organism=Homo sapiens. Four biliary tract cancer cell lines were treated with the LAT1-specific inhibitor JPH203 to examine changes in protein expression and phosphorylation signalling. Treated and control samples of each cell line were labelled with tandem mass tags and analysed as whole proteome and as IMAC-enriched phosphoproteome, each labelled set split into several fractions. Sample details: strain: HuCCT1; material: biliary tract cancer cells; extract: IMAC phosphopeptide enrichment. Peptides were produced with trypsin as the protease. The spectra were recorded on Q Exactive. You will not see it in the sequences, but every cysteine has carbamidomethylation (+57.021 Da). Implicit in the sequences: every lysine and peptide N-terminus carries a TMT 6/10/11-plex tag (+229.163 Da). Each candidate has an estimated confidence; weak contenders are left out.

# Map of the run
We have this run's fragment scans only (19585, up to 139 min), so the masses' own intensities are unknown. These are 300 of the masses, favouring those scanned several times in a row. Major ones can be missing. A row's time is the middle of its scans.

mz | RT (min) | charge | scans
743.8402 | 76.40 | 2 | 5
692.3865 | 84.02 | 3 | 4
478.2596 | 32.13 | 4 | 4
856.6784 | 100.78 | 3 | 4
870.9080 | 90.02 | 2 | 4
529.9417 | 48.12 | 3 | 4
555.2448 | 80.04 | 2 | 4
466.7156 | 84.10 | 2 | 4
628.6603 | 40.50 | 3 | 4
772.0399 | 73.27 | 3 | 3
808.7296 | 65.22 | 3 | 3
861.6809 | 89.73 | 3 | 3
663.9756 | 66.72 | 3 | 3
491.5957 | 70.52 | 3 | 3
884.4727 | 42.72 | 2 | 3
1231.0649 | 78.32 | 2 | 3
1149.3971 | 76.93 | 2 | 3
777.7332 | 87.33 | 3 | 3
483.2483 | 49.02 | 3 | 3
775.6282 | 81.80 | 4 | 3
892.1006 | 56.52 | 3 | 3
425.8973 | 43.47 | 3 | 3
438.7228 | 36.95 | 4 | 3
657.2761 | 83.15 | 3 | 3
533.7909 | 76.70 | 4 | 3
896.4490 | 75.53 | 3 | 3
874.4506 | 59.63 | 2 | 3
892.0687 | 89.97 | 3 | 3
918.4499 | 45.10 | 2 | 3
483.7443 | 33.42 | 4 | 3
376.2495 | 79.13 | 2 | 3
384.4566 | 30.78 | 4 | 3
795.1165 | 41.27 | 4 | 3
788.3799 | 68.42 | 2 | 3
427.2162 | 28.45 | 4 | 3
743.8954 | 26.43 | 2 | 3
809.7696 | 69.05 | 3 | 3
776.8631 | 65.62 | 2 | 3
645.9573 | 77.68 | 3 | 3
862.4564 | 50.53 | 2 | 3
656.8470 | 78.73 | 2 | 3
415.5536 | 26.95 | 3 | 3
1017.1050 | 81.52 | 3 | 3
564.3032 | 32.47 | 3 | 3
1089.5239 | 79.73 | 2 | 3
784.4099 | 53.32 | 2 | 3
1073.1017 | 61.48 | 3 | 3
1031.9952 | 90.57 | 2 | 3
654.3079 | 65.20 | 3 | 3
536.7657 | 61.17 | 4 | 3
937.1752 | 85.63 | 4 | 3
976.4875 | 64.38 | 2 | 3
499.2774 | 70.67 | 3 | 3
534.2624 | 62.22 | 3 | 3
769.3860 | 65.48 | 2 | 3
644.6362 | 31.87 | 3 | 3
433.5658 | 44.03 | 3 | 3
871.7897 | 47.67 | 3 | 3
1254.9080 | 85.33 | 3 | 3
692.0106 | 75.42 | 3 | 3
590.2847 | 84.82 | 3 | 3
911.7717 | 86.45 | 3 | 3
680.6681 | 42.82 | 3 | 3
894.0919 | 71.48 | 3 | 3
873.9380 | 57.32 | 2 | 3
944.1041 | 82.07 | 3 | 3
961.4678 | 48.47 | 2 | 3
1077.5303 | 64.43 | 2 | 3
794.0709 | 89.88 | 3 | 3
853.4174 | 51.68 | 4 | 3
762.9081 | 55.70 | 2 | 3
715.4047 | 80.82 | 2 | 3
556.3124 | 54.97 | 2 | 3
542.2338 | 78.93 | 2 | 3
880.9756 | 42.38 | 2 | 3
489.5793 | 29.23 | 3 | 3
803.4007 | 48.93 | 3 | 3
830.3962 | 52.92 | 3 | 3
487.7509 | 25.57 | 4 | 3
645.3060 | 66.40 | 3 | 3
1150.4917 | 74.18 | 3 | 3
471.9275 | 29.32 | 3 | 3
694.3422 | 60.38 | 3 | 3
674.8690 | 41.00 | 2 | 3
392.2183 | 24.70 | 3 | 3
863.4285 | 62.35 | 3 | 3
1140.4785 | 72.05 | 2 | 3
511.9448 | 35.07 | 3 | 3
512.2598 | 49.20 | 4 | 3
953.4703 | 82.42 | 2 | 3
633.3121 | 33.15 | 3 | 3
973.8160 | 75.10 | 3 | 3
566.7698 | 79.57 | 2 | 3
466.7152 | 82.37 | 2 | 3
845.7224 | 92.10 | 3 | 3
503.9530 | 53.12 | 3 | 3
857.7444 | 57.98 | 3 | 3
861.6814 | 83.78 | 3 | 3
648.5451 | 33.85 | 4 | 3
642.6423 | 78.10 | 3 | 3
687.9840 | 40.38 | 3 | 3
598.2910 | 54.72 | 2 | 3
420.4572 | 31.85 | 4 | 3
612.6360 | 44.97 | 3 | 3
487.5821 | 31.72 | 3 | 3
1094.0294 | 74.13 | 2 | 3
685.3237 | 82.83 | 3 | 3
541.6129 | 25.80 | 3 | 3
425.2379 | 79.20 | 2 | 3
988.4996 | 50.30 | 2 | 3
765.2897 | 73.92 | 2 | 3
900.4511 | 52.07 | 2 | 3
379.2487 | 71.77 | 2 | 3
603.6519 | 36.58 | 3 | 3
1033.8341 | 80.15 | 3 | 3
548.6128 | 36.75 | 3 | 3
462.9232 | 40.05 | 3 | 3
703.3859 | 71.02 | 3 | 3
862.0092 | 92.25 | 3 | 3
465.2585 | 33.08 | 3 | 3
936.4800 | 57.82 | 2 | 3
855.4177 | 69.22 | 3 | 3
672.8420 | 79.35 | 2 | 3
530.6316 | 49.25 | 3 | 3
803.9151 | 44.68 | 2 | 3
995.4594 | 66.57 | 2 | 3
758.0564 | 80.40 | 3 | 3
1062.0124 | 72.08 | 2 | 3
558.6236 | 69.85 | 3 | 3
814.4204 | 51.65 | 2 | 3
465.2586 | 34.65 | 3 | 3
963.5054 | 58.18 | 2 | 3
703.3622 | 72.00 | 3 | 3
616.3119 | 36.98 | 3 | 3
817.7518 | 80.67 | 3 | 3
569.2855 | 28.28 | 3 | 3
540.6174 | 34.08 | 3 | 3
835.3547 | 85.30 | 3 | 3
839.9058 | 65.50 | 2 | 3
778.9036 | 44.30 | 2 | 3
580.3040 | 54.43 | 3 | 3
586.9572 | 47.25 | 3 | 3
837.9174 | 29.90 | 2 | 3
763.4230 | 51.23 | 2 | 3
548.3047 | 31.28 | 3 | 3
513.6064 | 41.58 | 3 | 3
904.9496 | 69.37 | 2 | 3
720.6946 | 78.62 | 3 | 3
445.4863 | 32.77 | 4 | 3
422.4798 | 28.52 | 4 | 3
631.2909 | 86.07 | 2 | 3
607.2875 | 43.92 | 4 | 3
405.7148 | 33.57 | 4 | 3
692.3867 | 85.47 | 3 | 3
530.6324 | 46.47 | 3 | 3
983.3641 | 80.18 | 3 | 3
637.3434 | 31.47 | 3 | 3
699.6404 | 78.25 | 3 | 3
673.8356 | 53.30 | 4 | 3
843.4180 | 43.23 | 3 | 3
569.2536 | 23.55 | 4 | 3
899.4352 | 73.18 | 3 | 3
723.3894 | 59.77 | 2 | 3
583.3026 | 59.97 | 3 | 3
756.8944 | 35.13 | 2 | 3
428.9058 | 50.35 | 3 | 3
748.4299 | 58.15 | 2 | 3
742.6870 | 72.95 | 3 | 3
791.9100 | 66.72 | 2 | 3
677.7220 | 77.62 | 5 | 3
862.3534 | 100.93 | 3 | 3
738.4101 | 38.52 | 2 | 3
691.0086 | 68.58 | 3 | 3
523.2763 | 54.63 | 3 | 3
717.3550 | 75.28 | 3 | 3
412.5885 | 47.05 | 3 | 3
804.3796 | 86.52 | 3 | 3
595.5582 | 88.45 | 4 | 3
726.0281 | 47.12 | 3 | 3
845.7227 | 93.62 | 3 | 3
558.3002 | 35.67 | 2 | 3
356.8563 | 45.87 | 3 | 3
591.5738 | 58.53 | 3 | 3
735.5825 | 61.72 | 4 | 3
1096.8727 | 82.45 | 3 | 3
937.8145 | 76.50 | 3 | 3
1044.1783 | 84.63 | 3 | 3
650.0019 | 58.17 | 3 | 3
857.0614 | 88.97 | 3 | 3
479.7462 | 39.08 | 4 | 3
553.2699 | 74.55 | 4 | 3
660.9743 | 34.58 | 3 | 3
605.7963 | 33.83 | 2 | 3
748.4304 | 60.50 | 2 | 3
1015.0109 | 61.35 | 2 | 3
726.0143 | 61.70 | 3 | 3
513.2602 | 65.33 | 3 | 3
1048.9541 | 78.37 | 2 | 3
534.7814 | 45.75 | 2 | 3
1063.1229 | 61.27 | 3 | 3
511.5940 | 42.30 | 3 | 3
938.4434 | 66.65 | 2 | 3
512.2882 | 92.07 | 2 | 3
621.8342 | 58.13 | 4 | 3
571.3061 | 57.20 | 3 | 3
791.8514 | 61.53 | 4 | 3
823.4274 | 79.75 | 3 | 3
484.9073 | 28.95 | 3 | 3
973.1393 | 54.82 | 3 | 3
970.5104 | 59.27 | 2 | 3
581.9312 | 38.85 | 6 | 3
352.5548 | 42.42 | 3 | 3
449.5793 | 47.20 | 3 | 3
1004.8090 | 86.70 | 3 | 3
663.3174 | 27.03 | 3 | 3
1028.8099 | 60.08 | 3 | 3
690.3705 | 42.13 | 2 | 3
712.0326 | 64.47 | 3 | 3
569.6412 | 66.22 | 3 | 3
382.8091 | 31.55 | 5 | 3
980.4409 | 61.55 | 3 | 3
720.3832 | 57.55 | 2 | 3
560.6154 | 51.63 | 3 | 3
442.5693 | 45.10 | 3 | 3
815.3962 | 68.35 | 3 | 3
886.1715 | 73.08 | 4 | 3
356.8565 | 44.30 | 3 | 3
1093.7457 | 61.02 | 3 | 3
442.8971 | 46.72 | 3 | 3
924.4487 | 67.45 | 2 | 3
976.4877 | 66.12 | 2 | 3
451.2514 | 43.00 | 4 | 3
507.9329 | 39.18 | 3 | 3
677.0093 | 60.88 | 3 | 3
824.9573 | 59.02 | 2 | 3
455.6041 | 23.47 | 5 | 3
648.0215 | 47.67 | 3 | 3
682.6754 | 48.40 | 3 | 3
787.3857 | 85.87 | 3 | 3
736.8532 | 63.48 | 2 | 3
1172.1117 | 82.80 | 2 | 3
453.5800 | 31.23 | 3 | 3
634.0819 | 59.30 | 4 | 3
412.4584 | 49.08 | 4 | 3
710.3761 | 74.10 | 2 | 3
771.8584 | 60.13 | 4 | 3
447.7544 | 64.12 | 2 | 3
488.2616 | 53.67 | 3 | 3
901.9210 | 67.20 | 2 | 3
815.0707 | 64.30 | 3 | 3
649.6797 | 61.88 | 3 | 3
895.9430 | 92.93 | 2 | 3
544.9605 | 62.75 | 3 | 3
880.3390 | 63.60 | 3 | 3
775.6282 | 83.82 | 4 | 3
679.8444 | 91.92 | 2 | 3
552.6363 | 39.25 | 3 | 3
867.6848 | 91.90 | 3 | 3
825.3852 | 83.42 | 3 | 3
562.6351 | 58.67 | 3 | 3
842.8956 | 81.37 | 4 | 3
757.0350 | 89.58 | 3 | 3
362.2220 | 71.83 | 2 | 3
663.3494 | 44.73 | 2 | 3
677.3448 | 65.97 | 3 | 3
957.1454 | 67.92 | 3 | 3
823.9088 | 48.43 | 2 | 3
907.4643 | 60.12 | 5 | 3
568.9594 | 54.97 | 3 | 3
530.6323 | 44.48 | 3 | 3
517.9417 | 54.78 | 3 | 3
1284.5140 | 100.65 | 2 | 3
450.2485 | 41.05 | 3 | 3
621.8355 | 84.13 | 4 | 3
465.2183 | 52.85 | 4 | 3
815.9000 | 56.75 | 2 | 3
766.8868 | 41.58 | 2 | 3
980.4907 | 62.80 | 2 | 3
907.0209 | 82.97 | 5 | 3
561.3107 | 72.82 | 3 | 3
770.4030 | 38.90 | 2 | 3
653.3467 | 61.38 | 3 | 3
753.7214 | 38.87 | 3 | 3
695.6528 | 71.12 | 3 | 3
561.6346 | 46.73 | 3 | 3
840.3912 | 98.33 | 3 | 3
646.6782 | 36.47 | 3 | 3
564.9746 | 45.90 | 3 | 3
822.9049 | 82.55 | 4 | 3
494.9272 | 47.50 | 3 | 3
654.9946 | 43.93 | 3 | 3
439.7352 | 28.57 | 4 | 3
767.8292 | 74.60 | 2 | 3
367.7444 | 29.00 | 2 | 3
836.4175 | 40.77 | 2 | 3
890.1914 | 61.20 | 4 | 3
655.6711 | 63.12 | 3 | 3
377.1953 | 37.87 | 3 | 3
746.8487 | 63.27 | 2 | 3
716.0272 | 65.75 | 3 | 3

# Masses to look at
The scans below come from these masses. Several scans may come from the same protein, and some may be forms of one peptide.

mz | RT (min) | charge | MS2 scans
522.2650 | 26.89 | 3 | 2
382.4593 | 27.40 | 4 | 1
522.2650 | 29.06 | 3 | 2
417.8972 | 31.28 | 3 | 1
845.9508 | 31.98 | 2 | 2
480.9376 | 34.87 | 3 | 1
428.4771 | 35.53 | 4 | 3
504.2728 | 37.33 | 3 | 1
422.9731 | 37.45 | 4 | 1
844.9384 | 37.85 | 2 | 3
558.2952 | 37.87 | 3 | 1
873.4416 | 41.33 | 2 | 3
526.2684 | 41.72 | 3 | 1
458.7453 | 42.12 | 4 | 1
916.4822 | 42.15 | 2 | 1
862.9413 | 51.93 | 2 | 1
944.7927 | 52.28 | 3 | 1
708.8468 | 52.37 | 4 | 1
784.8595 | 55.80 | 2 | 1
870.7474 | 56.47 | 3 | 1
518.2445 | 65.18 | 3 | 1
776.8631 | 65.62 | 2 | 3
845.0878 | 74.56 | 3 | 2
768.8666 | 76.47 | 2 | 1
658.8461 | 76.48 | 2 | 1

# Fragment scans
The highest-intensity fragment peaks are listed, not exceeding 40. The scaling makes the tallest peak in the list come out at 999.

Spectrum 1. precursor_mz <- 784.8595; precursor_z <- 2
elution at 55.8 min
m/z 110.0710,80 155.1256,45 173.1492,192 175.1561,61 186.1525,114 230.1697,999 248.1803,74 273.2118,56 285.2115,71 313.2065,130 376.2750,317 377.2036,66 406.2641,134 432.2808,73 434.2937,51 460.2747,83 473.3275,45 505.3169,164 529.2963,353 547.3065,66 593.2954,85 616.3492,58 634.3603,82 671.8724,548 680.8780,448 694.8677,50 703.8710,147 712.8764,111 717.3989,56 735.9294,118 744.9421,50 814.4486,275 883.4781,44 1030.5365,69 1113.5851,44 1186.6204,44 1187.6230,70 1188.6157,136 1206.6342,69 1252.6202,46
Leading candidate: M(ox)FS(ph)PM(ox)EEK (highly likely)
Peak labels:
  376.28 y1
  505.32 y2
  634.36 y3
  377.20 b1
  616.35 y3-H2O
  717.40 y4-CH4SO
  814.45 y5-CH4SO
  460.27 b2-CH4SO
  593.30 b3-H3PO4
  230.17 whole tag

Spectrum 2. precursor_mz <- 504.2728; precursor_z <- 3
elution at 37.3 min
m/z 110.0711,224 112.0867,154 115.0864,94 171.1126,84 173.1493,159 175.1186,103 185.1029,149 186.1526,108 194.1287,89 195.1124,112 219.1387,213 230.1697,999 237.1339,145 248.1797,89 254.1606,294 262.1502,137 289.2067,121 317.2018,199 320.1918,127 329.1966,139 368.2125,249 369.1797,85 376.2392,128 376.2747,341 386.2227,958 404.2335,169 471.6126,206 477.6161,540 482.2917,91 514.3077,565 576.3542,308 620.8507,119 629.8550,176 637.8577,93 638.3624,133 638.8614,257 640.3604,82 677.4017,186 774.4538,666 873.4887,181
Leading candidate: SS(ph)PRPTAEK (almost certain)
Peak labels:
  376.27 y1
  576.35 y3
  677.40 y4
  774.45 y5
  514.31 y7++
  317.20 b1
  369.18 b4++
  386.22 b2-H3PO4
  320.19 b4-H3PO4++
  289.21 a1
  471.61 precursor-H3PO4+++
  254.16 int(PR)
  112.09 imm(R-NH3)
  230.17 whole tag

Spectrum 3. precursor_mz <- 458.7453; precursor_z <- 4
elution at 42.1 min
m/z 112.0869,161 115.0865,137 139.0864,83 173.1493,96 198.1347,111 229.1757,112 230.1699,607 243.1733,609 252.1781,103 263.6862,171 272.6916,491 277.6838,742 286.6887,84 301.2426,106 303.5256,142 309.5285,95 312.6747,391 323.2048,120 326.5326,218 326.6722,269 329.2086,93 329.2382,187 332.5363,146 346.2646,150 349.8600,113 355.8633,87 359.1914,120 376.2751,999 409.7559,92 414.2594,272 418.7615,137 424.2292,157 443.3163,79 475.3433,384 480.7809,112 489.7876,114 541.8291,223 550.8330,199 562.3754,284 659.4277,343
Leading candidate: VRS(ph)PTRS(ph)PSVK (highly likely) / VRS(ph)PT(ph)RSPSVK (less likely)
The doubt is over which residue is modified.
Peak labels for the leading candidate:
  376.28 y1
  475.34 y2
  562.38 y3
  659.43 y4
  329.24 b1
  243.17 b2++
  326.67 b3++
  541.83 y8-H3PO4++
  277.68 b3-H3PO4++
  301.24 a1
  112.09 imm(R-NH3)
  230.17 whole tag

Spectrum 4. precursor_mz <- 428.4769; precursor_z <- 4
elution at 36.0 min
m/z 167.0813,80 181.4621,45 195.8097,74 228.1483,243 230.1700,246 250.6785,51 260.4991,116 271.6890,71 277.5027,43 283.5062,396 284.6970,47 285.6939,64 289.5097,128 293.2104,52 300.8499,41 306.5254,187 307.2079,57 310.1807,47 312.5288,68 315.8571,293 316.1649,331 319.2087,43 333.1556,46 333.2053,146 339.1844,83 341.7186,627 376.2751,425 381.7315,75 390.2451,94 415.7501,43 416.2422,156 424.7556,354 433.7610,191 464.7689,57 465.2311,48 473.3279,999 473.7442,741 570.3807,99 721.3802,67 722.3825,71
Leading candidate: RRAS(ph)PS(ph)PPPK (almost certain)
Peak labels:
  376.28 y1
  473.33 y2
  570.38 y3
  285.69 y3++
  271.69 b2++
  181.46 b2+++
  307.21 b3++
  341.72 b4-H3PO4++
  390.25 b5-H3PO4++
  473.74 b6-H3PO4++
  230.17 whole tag

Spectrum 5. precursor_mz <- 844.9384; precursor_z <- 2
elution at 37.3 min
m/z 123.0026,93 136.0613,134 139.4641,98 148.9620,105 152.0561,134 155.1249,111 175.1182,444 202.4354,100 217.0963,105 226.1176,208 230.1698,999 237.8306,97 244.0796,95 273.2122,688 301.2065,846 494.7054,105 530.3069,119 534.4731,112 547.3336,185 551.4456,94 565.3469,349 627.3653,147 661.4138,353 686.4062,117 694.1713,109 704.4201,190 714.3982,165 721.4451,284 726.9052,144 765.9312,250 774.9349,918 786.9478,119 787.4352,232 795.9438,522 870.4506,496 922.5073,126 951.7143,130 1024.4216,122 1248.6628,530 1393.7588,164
Leading candidate: APQTSSS(ph)PPPVRR (highly likely) / APQTSS(ph)SPPPVRR (less likely)
The doubt is over which residue is modified.
Peak labels for the leading candidate:
  175.12 y1
  721.45 y6
  301.21 b1
  627.37 b4
  714.40 b5
  704.42 y6-NH3
  870.45 b7-H3PO4
  273.21 a1
  686.41 a5
  795.94 precursor-H3PO4++
  547.33 int(PPPVR)
  230.17 whole tag

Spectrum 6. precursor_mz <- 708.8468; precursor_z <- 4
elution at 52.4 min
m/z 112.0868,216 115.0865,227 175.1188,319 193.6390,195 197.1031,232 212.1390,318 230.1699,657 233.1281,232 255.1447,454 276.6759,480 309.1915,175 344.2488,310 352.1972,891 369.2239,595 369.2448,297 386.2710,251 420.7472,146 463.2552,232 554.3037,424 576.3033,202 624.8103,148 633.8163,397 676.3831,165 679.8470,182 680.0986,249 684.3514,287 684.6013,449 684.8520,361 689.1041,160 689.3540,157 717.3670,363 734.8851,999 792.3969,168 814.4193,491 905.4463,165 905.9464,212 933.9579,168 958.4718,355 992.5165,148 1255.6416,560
Leading candidate: RPS(ph)GTGTGPEDGRPSLGSPYGQPPR (highly likely) / RPSGT(ph)GTGPEDGRPSLGSPYGQPPR (less likely)
The doubt is over which residue is modified.
Peak labels for the leading candidate:
  175.12 y1
  369.22 y3
  554.30 y5
  717.37 y6
  814.42 y7
  958.47 y9
  1255.64 y12
  734.89 y14++
  792.40 y15++
  905.45 y17++
  933.96 y18++
  386.27 b1
  193.64 b1++
  255.14 y2-NH3
  352.20 y3-NH3
  276.68 b3-H3PO4++
  463.26 b8-H3PO4++
  576.30 b10-H3PO4++
  633.82 b11-H3PO4++
  684.35 precursor-H3PO4++++
  112.09 imm(R-NH3)
  230.17 whole tag
  684.60 precursor-H3PO4++++ M+1
  684.85 precursor-H3PO4++++ M+2
  905.95 y17++ M+1

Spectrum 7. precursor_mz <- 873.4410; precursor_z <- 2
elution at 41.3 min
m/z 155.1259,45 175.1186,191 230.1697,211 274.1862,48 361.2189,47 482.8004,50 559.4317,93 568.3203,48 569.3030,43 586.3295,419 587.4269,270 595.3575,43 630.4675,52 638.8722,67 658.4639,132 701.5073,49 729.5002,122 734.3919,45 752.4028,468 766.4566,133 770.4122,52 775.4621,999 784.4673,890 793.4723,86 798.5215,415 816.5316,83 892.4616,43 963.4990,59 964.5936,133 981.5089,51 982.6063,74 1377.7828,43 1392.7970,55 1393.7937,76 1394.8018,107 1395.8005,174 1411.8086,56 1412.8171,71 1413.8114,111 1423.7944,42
Leading candidate: KAAS(ph)PS(ph)PQSVR (almost certain)
Peak labels:
  175.12 y1
  274.19 y2
  361.22 y3
  586.33 y5
  587.43 b1
  658.46 b2
  729.50 b3
  568.32 y5-H2O
  569.30 y5-NH3
  752.40 y7-H3PO4
  798.52 b4-H3PO4
  559.43 a1
  630.47 a2
  701.51 a3
  230.17 whole tag

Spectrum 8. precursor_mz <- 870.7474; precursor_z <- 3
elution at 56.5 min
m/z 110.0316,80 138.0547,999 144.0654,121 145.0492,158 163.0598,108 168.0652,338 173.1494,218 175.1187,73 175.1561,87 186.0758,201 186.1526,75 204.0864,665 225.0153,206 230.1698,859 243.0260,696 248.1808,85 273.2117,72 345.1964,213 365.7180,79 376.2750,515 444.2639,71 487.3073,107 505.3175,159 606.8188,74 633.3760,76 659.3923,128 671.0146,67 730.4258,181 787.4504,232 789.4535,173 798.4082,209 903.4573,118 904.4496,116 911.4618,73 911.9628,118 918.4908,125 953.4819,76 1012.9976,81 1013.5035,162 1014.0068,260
Leading candidate: ALSSAVQASPTSPGGSPSS(ph)PSSGQR with an M+1 precursor (less likely) / ALSSAVQAS(ph)PTSPGGSPSSPSSGQR with an M+1 precursor (less likely) / ALSSAVQASPTSPGGS(ph)PSSPSSGQR with an M+1 precursor (less likely) / ALSSAVQASPTSPGGSPSSPS(ph)SGQR with an M+1 precursor (less likely)
The doubt is over which residue is modified.
Peak labels for the leading candidate:
  175.12 y1
  659.39 b5
  273.21 a1
  230.17 whole tag

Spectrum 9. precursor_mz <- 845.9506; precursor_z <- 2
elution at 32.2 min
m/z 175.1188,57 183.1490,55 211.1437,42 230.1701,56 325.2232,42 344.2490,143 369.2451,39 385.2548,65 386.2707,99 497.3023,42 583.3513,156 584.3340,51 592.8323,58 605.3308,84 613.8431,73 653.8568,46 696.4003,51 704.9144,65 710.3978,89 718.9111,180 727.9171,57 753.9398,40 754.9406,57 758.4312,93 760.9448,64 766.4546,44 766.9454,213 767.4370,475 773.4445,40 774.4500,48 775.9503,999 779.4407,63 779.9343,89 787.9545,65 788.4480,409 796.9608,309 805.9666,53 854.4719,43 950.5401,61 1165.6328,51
Leading candidate: RQSPS(ph)PSTRPIR (about even) / RQSPSPS(ph)TRPIR (less likely) / RQSPSPST(ph)RPIR (less likely)
The doubt is over which residue is modified.
Peak labels for the leading candidate:
  175.12 y1
  385.25 y3
  386.27 b1
  497.30 b2-NH3
  583.35 b3-H2O
  584.33 b3-NH3
  767.44 b5-H3PO4
  796.96 precursor-H3PO4++
  230.17 whole tag

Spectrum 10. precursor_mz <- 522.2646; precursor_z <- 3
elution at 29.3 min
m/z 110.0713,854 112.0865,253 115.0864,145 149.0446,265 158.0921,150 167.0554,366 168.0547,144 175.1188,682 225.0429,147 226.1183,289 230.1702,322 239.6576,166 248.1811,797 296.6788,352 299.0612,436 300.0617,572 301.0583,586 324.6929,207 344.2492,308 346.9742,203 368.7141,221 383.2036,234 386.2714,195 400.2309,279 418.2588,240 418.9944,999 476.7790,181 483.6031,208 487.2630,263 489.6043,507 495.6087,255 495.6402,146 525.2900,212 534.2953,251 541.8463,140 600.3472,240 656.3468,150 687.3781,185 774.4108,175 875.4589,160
Leading candidate: RHS(ph)TSSLSPQR (almost certain)
Peak labels:
  175.12 y1
  400.23 y3
  487.26 y4
  600.35 y5
  687.38 y6
  774.41 y7
  875.46 y8
  386.27 b1
  158.09 y1-NH3
  383.20 y3-NH3
  296.68 b3-H3PO4++
  534.30 b8-H3PO4++
  489.60 precursor-H3PO4+++
  110.07 imm(H)
  112.09 imm(R-NH3)
  230.17 whole tag

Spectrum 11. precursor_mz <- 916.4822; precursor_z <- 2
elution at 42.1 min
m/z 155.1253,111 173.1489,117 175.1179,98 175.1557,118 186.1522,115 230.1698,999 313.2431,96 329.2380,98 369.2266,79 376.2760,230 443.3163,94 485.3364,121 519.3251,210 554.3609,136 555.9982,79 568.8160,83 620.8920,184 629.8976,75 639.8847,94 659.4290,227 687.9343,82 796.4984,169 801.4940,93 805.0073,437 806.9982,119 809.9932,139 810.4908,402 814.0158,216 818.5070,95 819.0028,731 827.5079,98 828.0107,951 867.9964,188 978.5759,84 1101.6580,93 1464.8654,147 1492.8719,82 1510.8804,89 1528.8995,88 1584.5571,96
Same neutral mass as scan 3, in a different charge state and at about the same time. Shared peaks include that scan's b1, y1 and y4.
Leading candidate: VRS(ph)PTRS(ph)PSVK (more likely than not) / VRS(ph)PT(ph)RSPSVK (less likely) / VRSPT(ph)RS(ph)PSVK (less likely)
The doubt is over which residue is modified.
Peak labels for the leading candidate:
  376.28 y1
  659.43 y4
  329.24 b1
  485.34 b2
  554.36 b3-H3PO4
  230.17 whole tag

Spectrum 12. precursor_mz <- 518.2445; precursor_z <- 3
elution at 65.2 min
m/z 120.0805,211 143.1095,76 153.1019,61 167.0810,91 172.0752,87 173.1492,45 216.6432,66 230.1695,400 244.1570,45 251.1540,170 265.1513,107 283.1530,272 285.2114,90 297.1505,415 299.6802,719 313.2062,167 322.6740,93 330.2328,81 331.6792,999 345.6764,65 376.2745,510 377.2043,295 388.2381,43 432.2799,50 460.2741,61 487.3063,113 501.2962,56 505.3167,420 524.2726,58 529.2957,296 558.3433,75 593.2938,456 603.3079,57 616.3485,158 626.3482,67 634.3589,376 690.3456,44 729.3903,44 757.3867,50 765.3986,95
Compared with scan 1, this peptide measures about 15.99 Da lighter. Recurring here: that scan's b1, y1, y2 and y3.
Leading candidate: M(ox)FS(ph)PMEEK (almost certain)
Peak labels:
  376.27 y1
  505.32 y2
  634.36 y3
  765.40 y4
  377.20 b1
  524.27 b2
  487.31 y2-H2O
  244.16 y2-H2O++
  616.35 y3-H2O
  460.27 b2-CH4SO
  593.29 b3-H3PO4
  690.35 b4-H3PO4
  120.08 imm(F)
  230.17 whole tag

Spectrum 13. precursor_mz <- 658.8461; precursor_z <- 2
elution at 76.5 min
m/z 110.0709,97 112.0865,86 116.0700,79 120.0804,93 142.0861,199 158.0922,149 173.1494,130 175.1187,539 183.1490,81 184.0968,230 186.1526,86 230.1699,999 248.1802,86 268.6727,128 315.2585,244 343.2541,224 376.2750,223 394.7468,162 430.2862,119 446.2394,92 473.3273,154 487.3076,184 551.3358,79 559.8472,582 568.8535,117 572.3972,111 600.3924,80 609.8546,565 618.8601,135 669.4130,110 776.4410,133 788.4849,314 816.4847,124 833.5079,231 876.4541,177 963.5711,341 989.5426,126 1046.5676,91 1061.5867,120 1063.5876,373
Leading candidate: none found

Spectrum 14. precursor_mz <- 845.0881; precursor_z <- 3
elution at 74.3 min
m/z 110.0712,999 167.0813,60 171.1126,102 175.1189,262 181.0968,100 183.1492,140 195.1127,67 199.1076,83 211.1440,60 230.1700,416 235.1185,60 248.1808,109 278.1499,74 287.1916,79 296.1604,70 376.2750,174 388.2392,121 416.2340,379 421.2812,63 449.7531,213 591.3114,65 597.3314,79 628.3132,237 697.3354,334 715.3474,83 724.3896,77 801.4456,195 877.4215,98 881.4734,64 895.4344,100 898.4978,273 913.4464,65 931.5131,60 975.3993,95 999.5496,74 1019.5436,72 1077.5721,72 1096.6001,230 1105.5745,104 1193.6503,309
Leading candidate: GEPDSPT(ph)PLHPPTPPILSTDR (more likely than not) / GEPDS(ph)PTPLHPPTPPILSTDR (less likely)
The doubt is over which residue is modified.
Peak labels for the leading candidate:
  175.12 y1
  591.31 y5
  296.16 y5++
  801.45 y7
  898.50 y8
  449.75 y8++
  999.55 y9
  1096.60 y10
  1193.65 y11
  597.33 y11++
  287.19 b1
  416.23 b2
  628.31 b4
  715.35 b5
  881.47 y8-NH3
  697.34 b5-H2O
  895.43 b7-H3PO4
  975.40 b7-H2O
  1105.57 b9-H3PO4
  388.24 a2
  171.11 int(PT-CO)
  181.10 int(PT-H2O)
  183.15 int(PL-CO)
  195.11 int(PP)
  199.11 int(PT)
  211.14 int(PL)
  235.12 int(HP)
  421.28 int(PPIL)
  110.07 imm(H)
  230.17 whole tag

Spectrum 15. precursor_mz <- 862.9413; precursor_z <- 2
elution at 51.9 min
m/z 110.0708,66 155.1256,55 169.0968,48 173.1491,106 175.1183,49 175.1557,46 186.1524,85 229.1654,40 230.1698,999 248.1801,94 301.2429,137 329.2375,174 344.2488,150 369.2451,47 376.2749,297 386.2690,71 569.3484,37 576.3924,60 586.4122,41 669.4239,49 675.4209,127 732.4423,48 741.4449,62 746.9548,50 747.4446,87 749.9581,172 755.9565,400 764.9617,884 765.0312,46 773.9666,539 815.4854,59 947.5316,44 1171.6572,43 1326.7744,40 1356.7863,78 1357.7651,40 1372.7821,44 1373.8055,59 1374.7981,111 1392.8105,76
Leading candidate: RT(ph)ISQSS(ph)SLK (about even) / RT(ph)ISQS(ph)SSLK (less likely) / RTIS(ph)QSS(ph)SLK (less likely) / RTIS(ph)QS(ph)SSLK (less likely)
The doubt is over which residue is modified.
Peak labels for the leading candidate:
  376.27 y1
  576.39 y3
  386.27 b1
  732.44 y5-H3PO4
  947.53 y7-H3PO4
  669.42 b4-H3PO4
  230.17 whole tag

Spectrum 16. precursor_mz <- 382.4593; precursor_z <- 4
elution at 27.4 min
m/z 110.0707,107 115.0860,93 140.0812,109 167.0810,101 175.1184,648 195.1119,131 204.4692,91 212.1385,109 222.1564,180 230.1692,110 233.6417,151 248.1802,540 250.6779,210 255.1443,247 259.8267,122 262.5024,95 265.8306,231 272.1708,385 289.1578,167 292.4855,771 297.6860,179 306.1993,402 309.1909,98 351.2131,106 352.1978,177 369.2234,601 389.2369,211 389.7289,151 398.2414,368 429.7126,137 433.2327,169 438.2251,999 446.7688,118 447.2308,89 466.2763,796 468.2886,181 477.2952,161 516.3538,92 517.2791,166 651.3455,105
Leading candidate: RRS(ph)PSPAPPPR (almost certain)
Peak labels:
  175.12 y1
  272.17 y2
  369.22 y3
  466.28 y4
  233.64 y4++
  447.23 b5++
  255.14 y2-NH3
  351.21 y3-H2O
  352.20 y3-NH3
  306.20 b3-H3PO4++
  398.24 b5-H3PO4++
  438.23 b5-H2O++
  446.77 b6-H3PO4++
  195.11 int(PP)
  230.17 whole tag

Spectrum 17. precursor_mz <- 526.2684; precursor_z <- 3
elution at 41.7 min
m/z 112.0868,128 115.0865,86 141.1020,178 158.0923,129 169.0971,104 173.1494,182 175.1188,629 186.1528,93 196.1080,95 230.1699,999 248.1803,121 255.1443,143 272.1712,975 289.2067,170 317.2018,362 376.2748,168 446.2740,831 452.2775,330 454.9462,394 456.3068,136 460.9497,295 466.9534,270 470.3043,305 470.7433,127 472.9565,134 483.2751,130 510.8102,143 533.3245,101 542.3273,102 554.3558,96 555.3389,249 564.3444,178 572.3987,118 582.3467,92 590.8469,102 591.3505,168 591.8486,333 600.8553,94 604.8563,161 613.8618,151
Leading candidate: SPS(ph)VKTS(ph)PR (highly likely) / SPS(ph)VKT(ph)SPR (less likely)
The doubt is over which residue is modified.
Peak labels for the leading candidate:
  175.12 y1
  272.17 y2
  317.20 b1
  158.09 y1-NH3
  255.14 y2-NH3
  483.28 b3-H3PO4
  582.35 b4-H3PO4
  470.30 b5-H3PO4++
  289.21 a1
  112.09 imm(R-NH3)
  230.17 whole tag

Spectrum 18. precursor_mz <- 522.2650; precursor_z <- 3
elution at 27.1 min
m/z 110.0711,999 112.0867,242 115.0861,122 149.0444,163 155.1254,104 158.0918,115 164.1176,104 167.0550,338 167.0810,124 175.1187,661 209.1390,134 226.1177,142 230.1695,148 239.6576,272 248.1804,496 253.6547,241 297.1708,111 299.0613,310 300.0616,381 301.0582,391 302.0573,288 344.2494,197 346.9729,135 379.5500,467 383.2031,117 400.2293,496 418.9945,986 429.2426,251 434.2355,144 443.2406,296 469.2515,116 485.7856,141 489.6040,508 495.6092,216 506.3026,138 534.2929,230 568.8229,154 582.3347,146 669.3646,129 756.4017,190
Leading candidate: RHSTSSLS(ph)PQR (almost certain)
Peak labels:
  175.12 y1
  400.23 y3
  443.24 b6++
  158.09 y1-NH3
  383.20 y3-NH3
  469.25 y4-H3PO4
  582.33 y5-H3PO4
  669.36 y6-H3PO4
  756.40 y7-H3PO4
  506.30 b2-NH3
  253.65 b2-NH3++
  297.17 b3-NH3++
  434.24 b6-H2O++
  534.29 b8-H3PO4++
  489.60 precursor-H3PO4+++
  226.12 int(PQ)
  110.07 imm(H)
  112.09 imm(R-NH3)
  230.17 whole tag

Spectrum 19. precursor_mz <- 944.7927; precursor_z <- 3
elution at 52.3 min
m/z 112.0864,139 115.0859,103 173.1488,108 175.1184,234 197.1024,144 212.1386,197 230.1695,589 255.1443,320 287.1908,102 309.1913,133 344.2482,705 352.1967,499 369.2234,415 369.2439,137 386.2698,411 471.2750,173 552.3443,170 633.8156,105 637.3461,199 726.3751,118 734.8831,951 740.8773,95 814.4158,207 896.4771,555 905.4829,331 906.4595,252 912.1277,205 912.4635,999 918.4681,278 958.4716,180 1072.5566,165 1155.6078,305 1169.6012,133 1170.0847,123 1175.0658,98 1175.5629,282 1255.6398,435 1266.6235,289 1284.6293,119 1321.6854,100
Leading candidate: RPS(ph)GTGTGPEDGRPSLGSPYGQPPR (about even) / RPSGT(ph)GTGPEDGRPSLGSPYGQPPR (less likely) / RPSGTGT(ph)GPEDGRPSLGSPYGQPPR (less likely)
The doubt is over which residue is modified.
Peak labels for the leading candidate:
  175.12 y1
  369.22 y3
  814.42 y7
  958.47 y9
  1255.64 y12
  734.88 y14++
  386.27 b1
  255.14 y2-NH3
  352.20 y3-NH3
  726.38 y14-NH3++
  1175.07 y24-H3PO4++
  552.34 b3-H3PO4
  1266.62 b11-H3PO4
  633.82 b11-H3PO4++
  912.13 precursor-H3PO4+++
  112.09 imm(R-NH3)
  230.17 whole tag

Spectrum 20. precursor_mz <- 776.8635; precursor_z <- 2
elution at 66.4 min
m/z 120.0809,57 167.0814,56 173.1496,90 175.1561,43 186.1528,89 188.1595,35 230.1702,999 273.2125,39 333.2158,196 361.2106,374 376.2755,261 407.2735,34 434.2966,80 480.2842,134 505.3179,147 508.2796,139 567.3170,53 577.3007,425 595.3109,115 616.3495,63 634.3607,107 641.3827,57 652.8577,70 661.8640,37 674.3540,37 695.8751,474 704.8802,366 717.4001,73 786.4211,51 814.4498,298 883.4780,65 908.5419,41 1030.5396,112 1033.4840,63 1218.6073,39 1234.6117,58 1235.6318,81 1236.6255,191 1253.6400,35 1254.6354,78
The same neutral mass as scan 12, at another charge. A modification may sit on another residue here, which would move the fragments between the two sites. The peaks in common include scan 12's y1, y2 and y3.
Leading candidate: MFS(ph)PM(ox)EEK (almost certain)
Peak labels:
  376.28 y1
  505.32 y2
  634.36 y3
  361.21 b1
  508.28 b2
  616.35 y3-H2O
  717.40 y4-CH4SO
  814.45 y5-CH4SO
  577.30 b3-H3PO4
  674.35 b4-H3PO4
  333.22 a1
  480.28 a2
  120.08 imm(F)
  230.17 whole tag

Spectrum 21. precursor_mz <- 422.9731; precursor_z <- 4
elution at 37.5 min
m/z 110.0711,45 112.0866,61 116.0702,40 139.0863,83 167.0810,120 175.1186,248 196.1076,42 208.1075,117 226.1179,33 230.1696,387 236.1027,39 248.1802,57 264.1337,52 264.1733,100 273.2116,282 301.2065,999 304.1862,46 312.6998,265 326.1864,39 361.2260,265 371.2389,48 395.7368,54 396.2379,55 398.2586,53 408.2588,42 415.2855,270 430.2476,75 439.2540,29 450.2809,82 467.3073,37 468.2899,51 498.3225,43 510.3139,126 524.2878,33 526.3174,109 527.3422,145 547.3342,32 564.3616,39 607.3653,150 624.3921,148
Leading candidate: APQTSSS(ph)PPPVRR (highly likely)
Peak labels:
  175.12 y1
  527.34 y4
  264.17 y4++
  624.39 y5
  312.70 y5++
  361.23 y6++
  301.21 b1
  398.26 b2
  526.32 b3
  510.31 y4-NH3
  607.37 y5-NH3
  304.19 y5-NH3++
  395.74 y7-H3PO4++
  439.25 y8-H3PO4++
  273.21 a1
  498.32 a3
  226.12 int(PQ)
  450.28 int(PPVR)
  547.33 int(PPPVR)
  112.09 imm(R-NH3)
  230.17 whole tag
  396.24 y7-H3PO4++ M+1

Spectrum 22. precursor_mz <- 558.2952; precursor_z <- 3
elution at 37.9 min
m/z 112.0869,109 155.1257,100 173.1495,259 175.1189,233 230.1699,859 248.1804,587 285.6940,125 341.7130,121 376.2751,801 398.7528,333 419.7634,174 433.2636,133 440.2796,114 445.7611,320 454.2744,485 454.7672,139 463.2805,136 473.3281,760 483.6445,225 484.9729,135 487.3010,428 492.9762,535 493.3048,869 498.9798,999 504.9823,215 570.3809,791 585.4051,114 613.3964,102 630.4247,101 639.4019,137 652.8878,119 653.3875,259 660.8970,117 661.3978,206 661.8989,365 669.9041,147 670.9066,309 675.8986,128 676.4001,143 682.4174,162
Leading candidate: ARGVS(ph)RS(ph)PPK (almost certain)
Peak labels:
  376.28 y1
  473.33 y2
  570.38 y3
  285.69 y3++
  613.40 b4
  639.40 y4-H3PO4
  440.28 b2-NH3
  682.42 b5-H3PO4
  341.71 b5-H3PO4++
  419.76 b6-H3PO4++
  585.41 a4
  112.09 imm(R-NH3)
  230.17 whole tag

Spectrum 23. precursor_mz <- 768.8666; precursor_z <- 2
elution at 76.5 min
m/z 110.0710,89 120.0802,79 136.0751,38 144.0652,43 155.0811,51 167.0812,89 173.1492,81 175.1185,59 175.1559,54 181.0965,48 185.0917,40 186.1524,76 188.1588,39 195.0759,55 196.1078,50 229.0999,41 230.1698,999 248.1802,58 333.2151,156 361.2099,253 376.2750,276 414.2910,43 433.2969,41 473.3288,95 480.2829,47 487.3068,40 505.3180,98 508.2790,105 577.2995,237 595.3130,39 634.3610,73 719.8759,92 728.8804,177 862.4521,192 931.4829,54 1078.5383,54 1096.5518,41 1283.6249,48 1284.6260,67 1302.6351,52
Relative to scan 12, this peptide measures about 15.99 Da lighter. Recurring here: that scan's y1, y2 and y3. Moved by the same mass: that scan's b1 to 361.21, b2 to 508.28.
Leading candidate: MFS(ph)PMEEK (almost certain)
Peak labels:
  376.28 y1
  505.32 y2
  634.36 y3
  862.45 y5
  361.21 b1
  508.28 b2
  487.31 y2-H2O
  931.48 y6-H3PO4
  1078.54 y7-H3PO4
  577.30 b3-H3PO4
  333.22 a1
  480.28 a2
  719.88 precursor-H3PO4++
  229.10 int(PM)
  120.08 imm(F)
  230.17 whole tag

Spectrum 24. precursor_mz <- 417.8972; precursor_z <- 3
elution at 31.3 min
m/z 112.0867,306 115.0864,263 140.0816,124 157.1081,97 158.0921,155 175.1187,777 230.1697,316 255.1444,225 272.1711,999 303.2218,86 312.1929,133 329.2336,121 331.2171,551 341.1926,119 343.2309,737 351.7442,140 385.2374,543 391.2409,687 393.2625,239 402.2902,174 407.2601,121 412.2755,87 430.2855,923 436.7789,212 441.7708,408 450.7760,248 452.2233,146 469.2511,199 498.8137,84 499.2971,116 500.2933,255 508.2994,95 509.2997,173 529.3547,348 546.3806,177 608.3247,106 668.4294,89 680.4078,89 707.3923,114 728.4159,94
Leading candidate: TVVRQS(ph)PR (almost certain)
Peak labels:
  175.12 y1
  272.17 y2
  331.22 b1
  430.29 b2
  529.35 b3
  343.23 b4++
  407.26 b5++
  157.11 y1-H2O
  158.09 y1-NH3
  255.14 y2-NH3
  341.19 y3-H3PO4
  469.25 y4-H3PO4
  412.28 b2-H2O
  668.43 b4-NH3
  441.77 b6-H3PO4++
  303.22 a1
  402.29 a2
  385.24 precursor-H3PO4+++
  112.09 imm(R-NH3)
  230.17 whole tag

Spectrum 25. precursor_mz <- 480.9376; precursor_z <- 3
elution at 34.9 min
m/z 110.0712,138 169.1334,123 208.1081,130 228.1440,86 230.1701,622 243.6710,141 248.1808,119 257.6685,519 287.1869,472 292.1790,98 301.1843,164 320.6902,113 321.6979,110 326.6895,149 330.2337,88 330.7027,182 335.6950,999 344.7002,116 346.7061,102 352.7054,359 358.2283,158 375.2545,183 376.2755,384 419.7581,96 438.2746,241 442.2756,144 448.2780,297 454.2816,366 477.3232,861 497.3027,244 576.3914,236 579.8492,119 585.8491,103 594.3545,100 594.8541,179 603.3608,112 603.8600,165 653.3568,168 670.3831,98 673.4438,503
Leading candidate: QRSS(ph)PVTK (highly likely) / QRS(ph)SPVTK (less likely)
The doubt is over which residue is modified.
Peak labels for the leading candidate:
  376.28 y1
  477.32 y2
  576.39 y3
  673.44 y4
  358.23 b1
  257.67 b2++
  301.18 b3++
  497.30 b2-NH3
  292.18 b3-H2O++
  670.38 b4-H3PO4
  335.70 b4-H3PO4++
  330.23 a1
  448.28 precursor-H3PO4+++
  230.17 whole tag

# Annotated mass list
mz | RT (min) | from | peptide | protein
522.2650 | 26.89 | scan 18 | RHSTSSLS(ph)PQR | KMT2A
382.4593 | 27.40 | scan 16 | RRS(ph)PSPAPPPR | SRRM1
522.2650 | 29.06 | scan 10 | RHS(ph)TSSLSPQR | KMT2A
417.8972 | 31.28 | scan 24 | TVVRQS(ph)PR | KMT2A
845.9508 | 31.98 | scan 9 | RQSPS(ph)PSTRPIR (site uncertain) | SRRM1
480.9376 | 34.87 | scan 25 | QRSS(ph)PVTK (site uncertain) | SRRM1
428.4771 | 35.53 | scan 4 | RRAS(ph)PS(ph)PPPK | SRRM1
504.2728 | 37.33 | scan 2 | SS(ph)PRPTAEK | AFF4
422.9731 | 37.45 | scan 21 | APQTSSS(ph)PPPVRR | SRRM1
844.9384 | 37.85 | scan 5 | APQTSSS(ph)PPPVRR (site uncertain) | SRRM1
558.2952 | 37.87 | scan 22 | ARGVS(ph)RS(ph)PPK | SNIP1
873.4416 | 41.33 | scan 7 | KAAS(ph)PS(ph)PQSVR | SRRM1
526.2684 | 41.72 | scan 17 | SPS(ph)VKTS(ph)PR (site uncertain) | KMT2A
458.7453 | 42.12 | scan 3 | VRS(ph)PTRS(ph)PSVK (site uncertain) | KMT2A
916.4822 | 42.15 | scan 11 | VRS(ph)PTRS(ph)PSVK (site uncertain) | KMT2A
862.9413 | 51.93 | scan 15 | RT(ph)ISQSS(ph)SLK (site uncertain) | AFF4
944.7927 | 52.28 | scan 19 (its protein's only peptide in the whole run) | RPS(ph)GTGTGPEDGRPSLGSPYGQPPR (site uncertain) | PDLIM4 (rests on one peptide)
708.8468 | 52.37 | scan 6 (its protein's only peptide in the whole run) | RPS(ph)GTGTGPEDGRPSLGSPYGQPPR (site uncertain) | PDLIM4 (rests on one peptide)
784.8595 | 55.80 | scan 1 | M(ox)FS(ph)PM(ox)EEK | AFF4
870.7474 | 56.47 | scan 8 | ALSSAVQASPTSPGGSPSS(ph)PSSGQR with an M+1 precursor (only a guess) | KMT2A, if the peptide is right
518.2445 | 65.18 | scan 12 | M(ox)FS(ph)PMEEK | AFF4
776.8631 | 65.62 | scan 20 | MFS(ph)PM(ox)EEK | AFF4
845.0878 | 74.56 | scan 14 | GEPDSPT(ph)PLHPPTPPILSTDR (site uncertain) | KMT2A
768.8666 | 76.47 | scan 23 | MFS(ph)PMEEK | AFF4
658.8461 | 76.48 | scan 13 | no label | -

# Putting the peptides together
- Scans 1, 2, 12, 15, 20 and 23: 3 peptides of AF4/FMR2 family member 4 (AFF4, Q9UHB7). These scans cover residues 619-627, 692-699 and 833-842 of its 1163 residues.
- Scans 3, 10, 11, 14, 17, 18 and 24: 5 peptides of Histone-lysine N-methyltransferase 2A (KMT2A, Q03164). These scans cover residues 159-173, 346-353, 1833-1853 and 2194-2204 of its 3969 residues. Scan 8 may belong here too.
- Scans 4, 5, 7, 9, 16, 21 and 25: 6 peptides of Serine/arginine repetitive matrix protein 1 (SRRM1, Q8IYB3). These scans cover residues 558-568, 623-632, 643-650, 690-702, 711-722 and 735-745 of its 904 residues.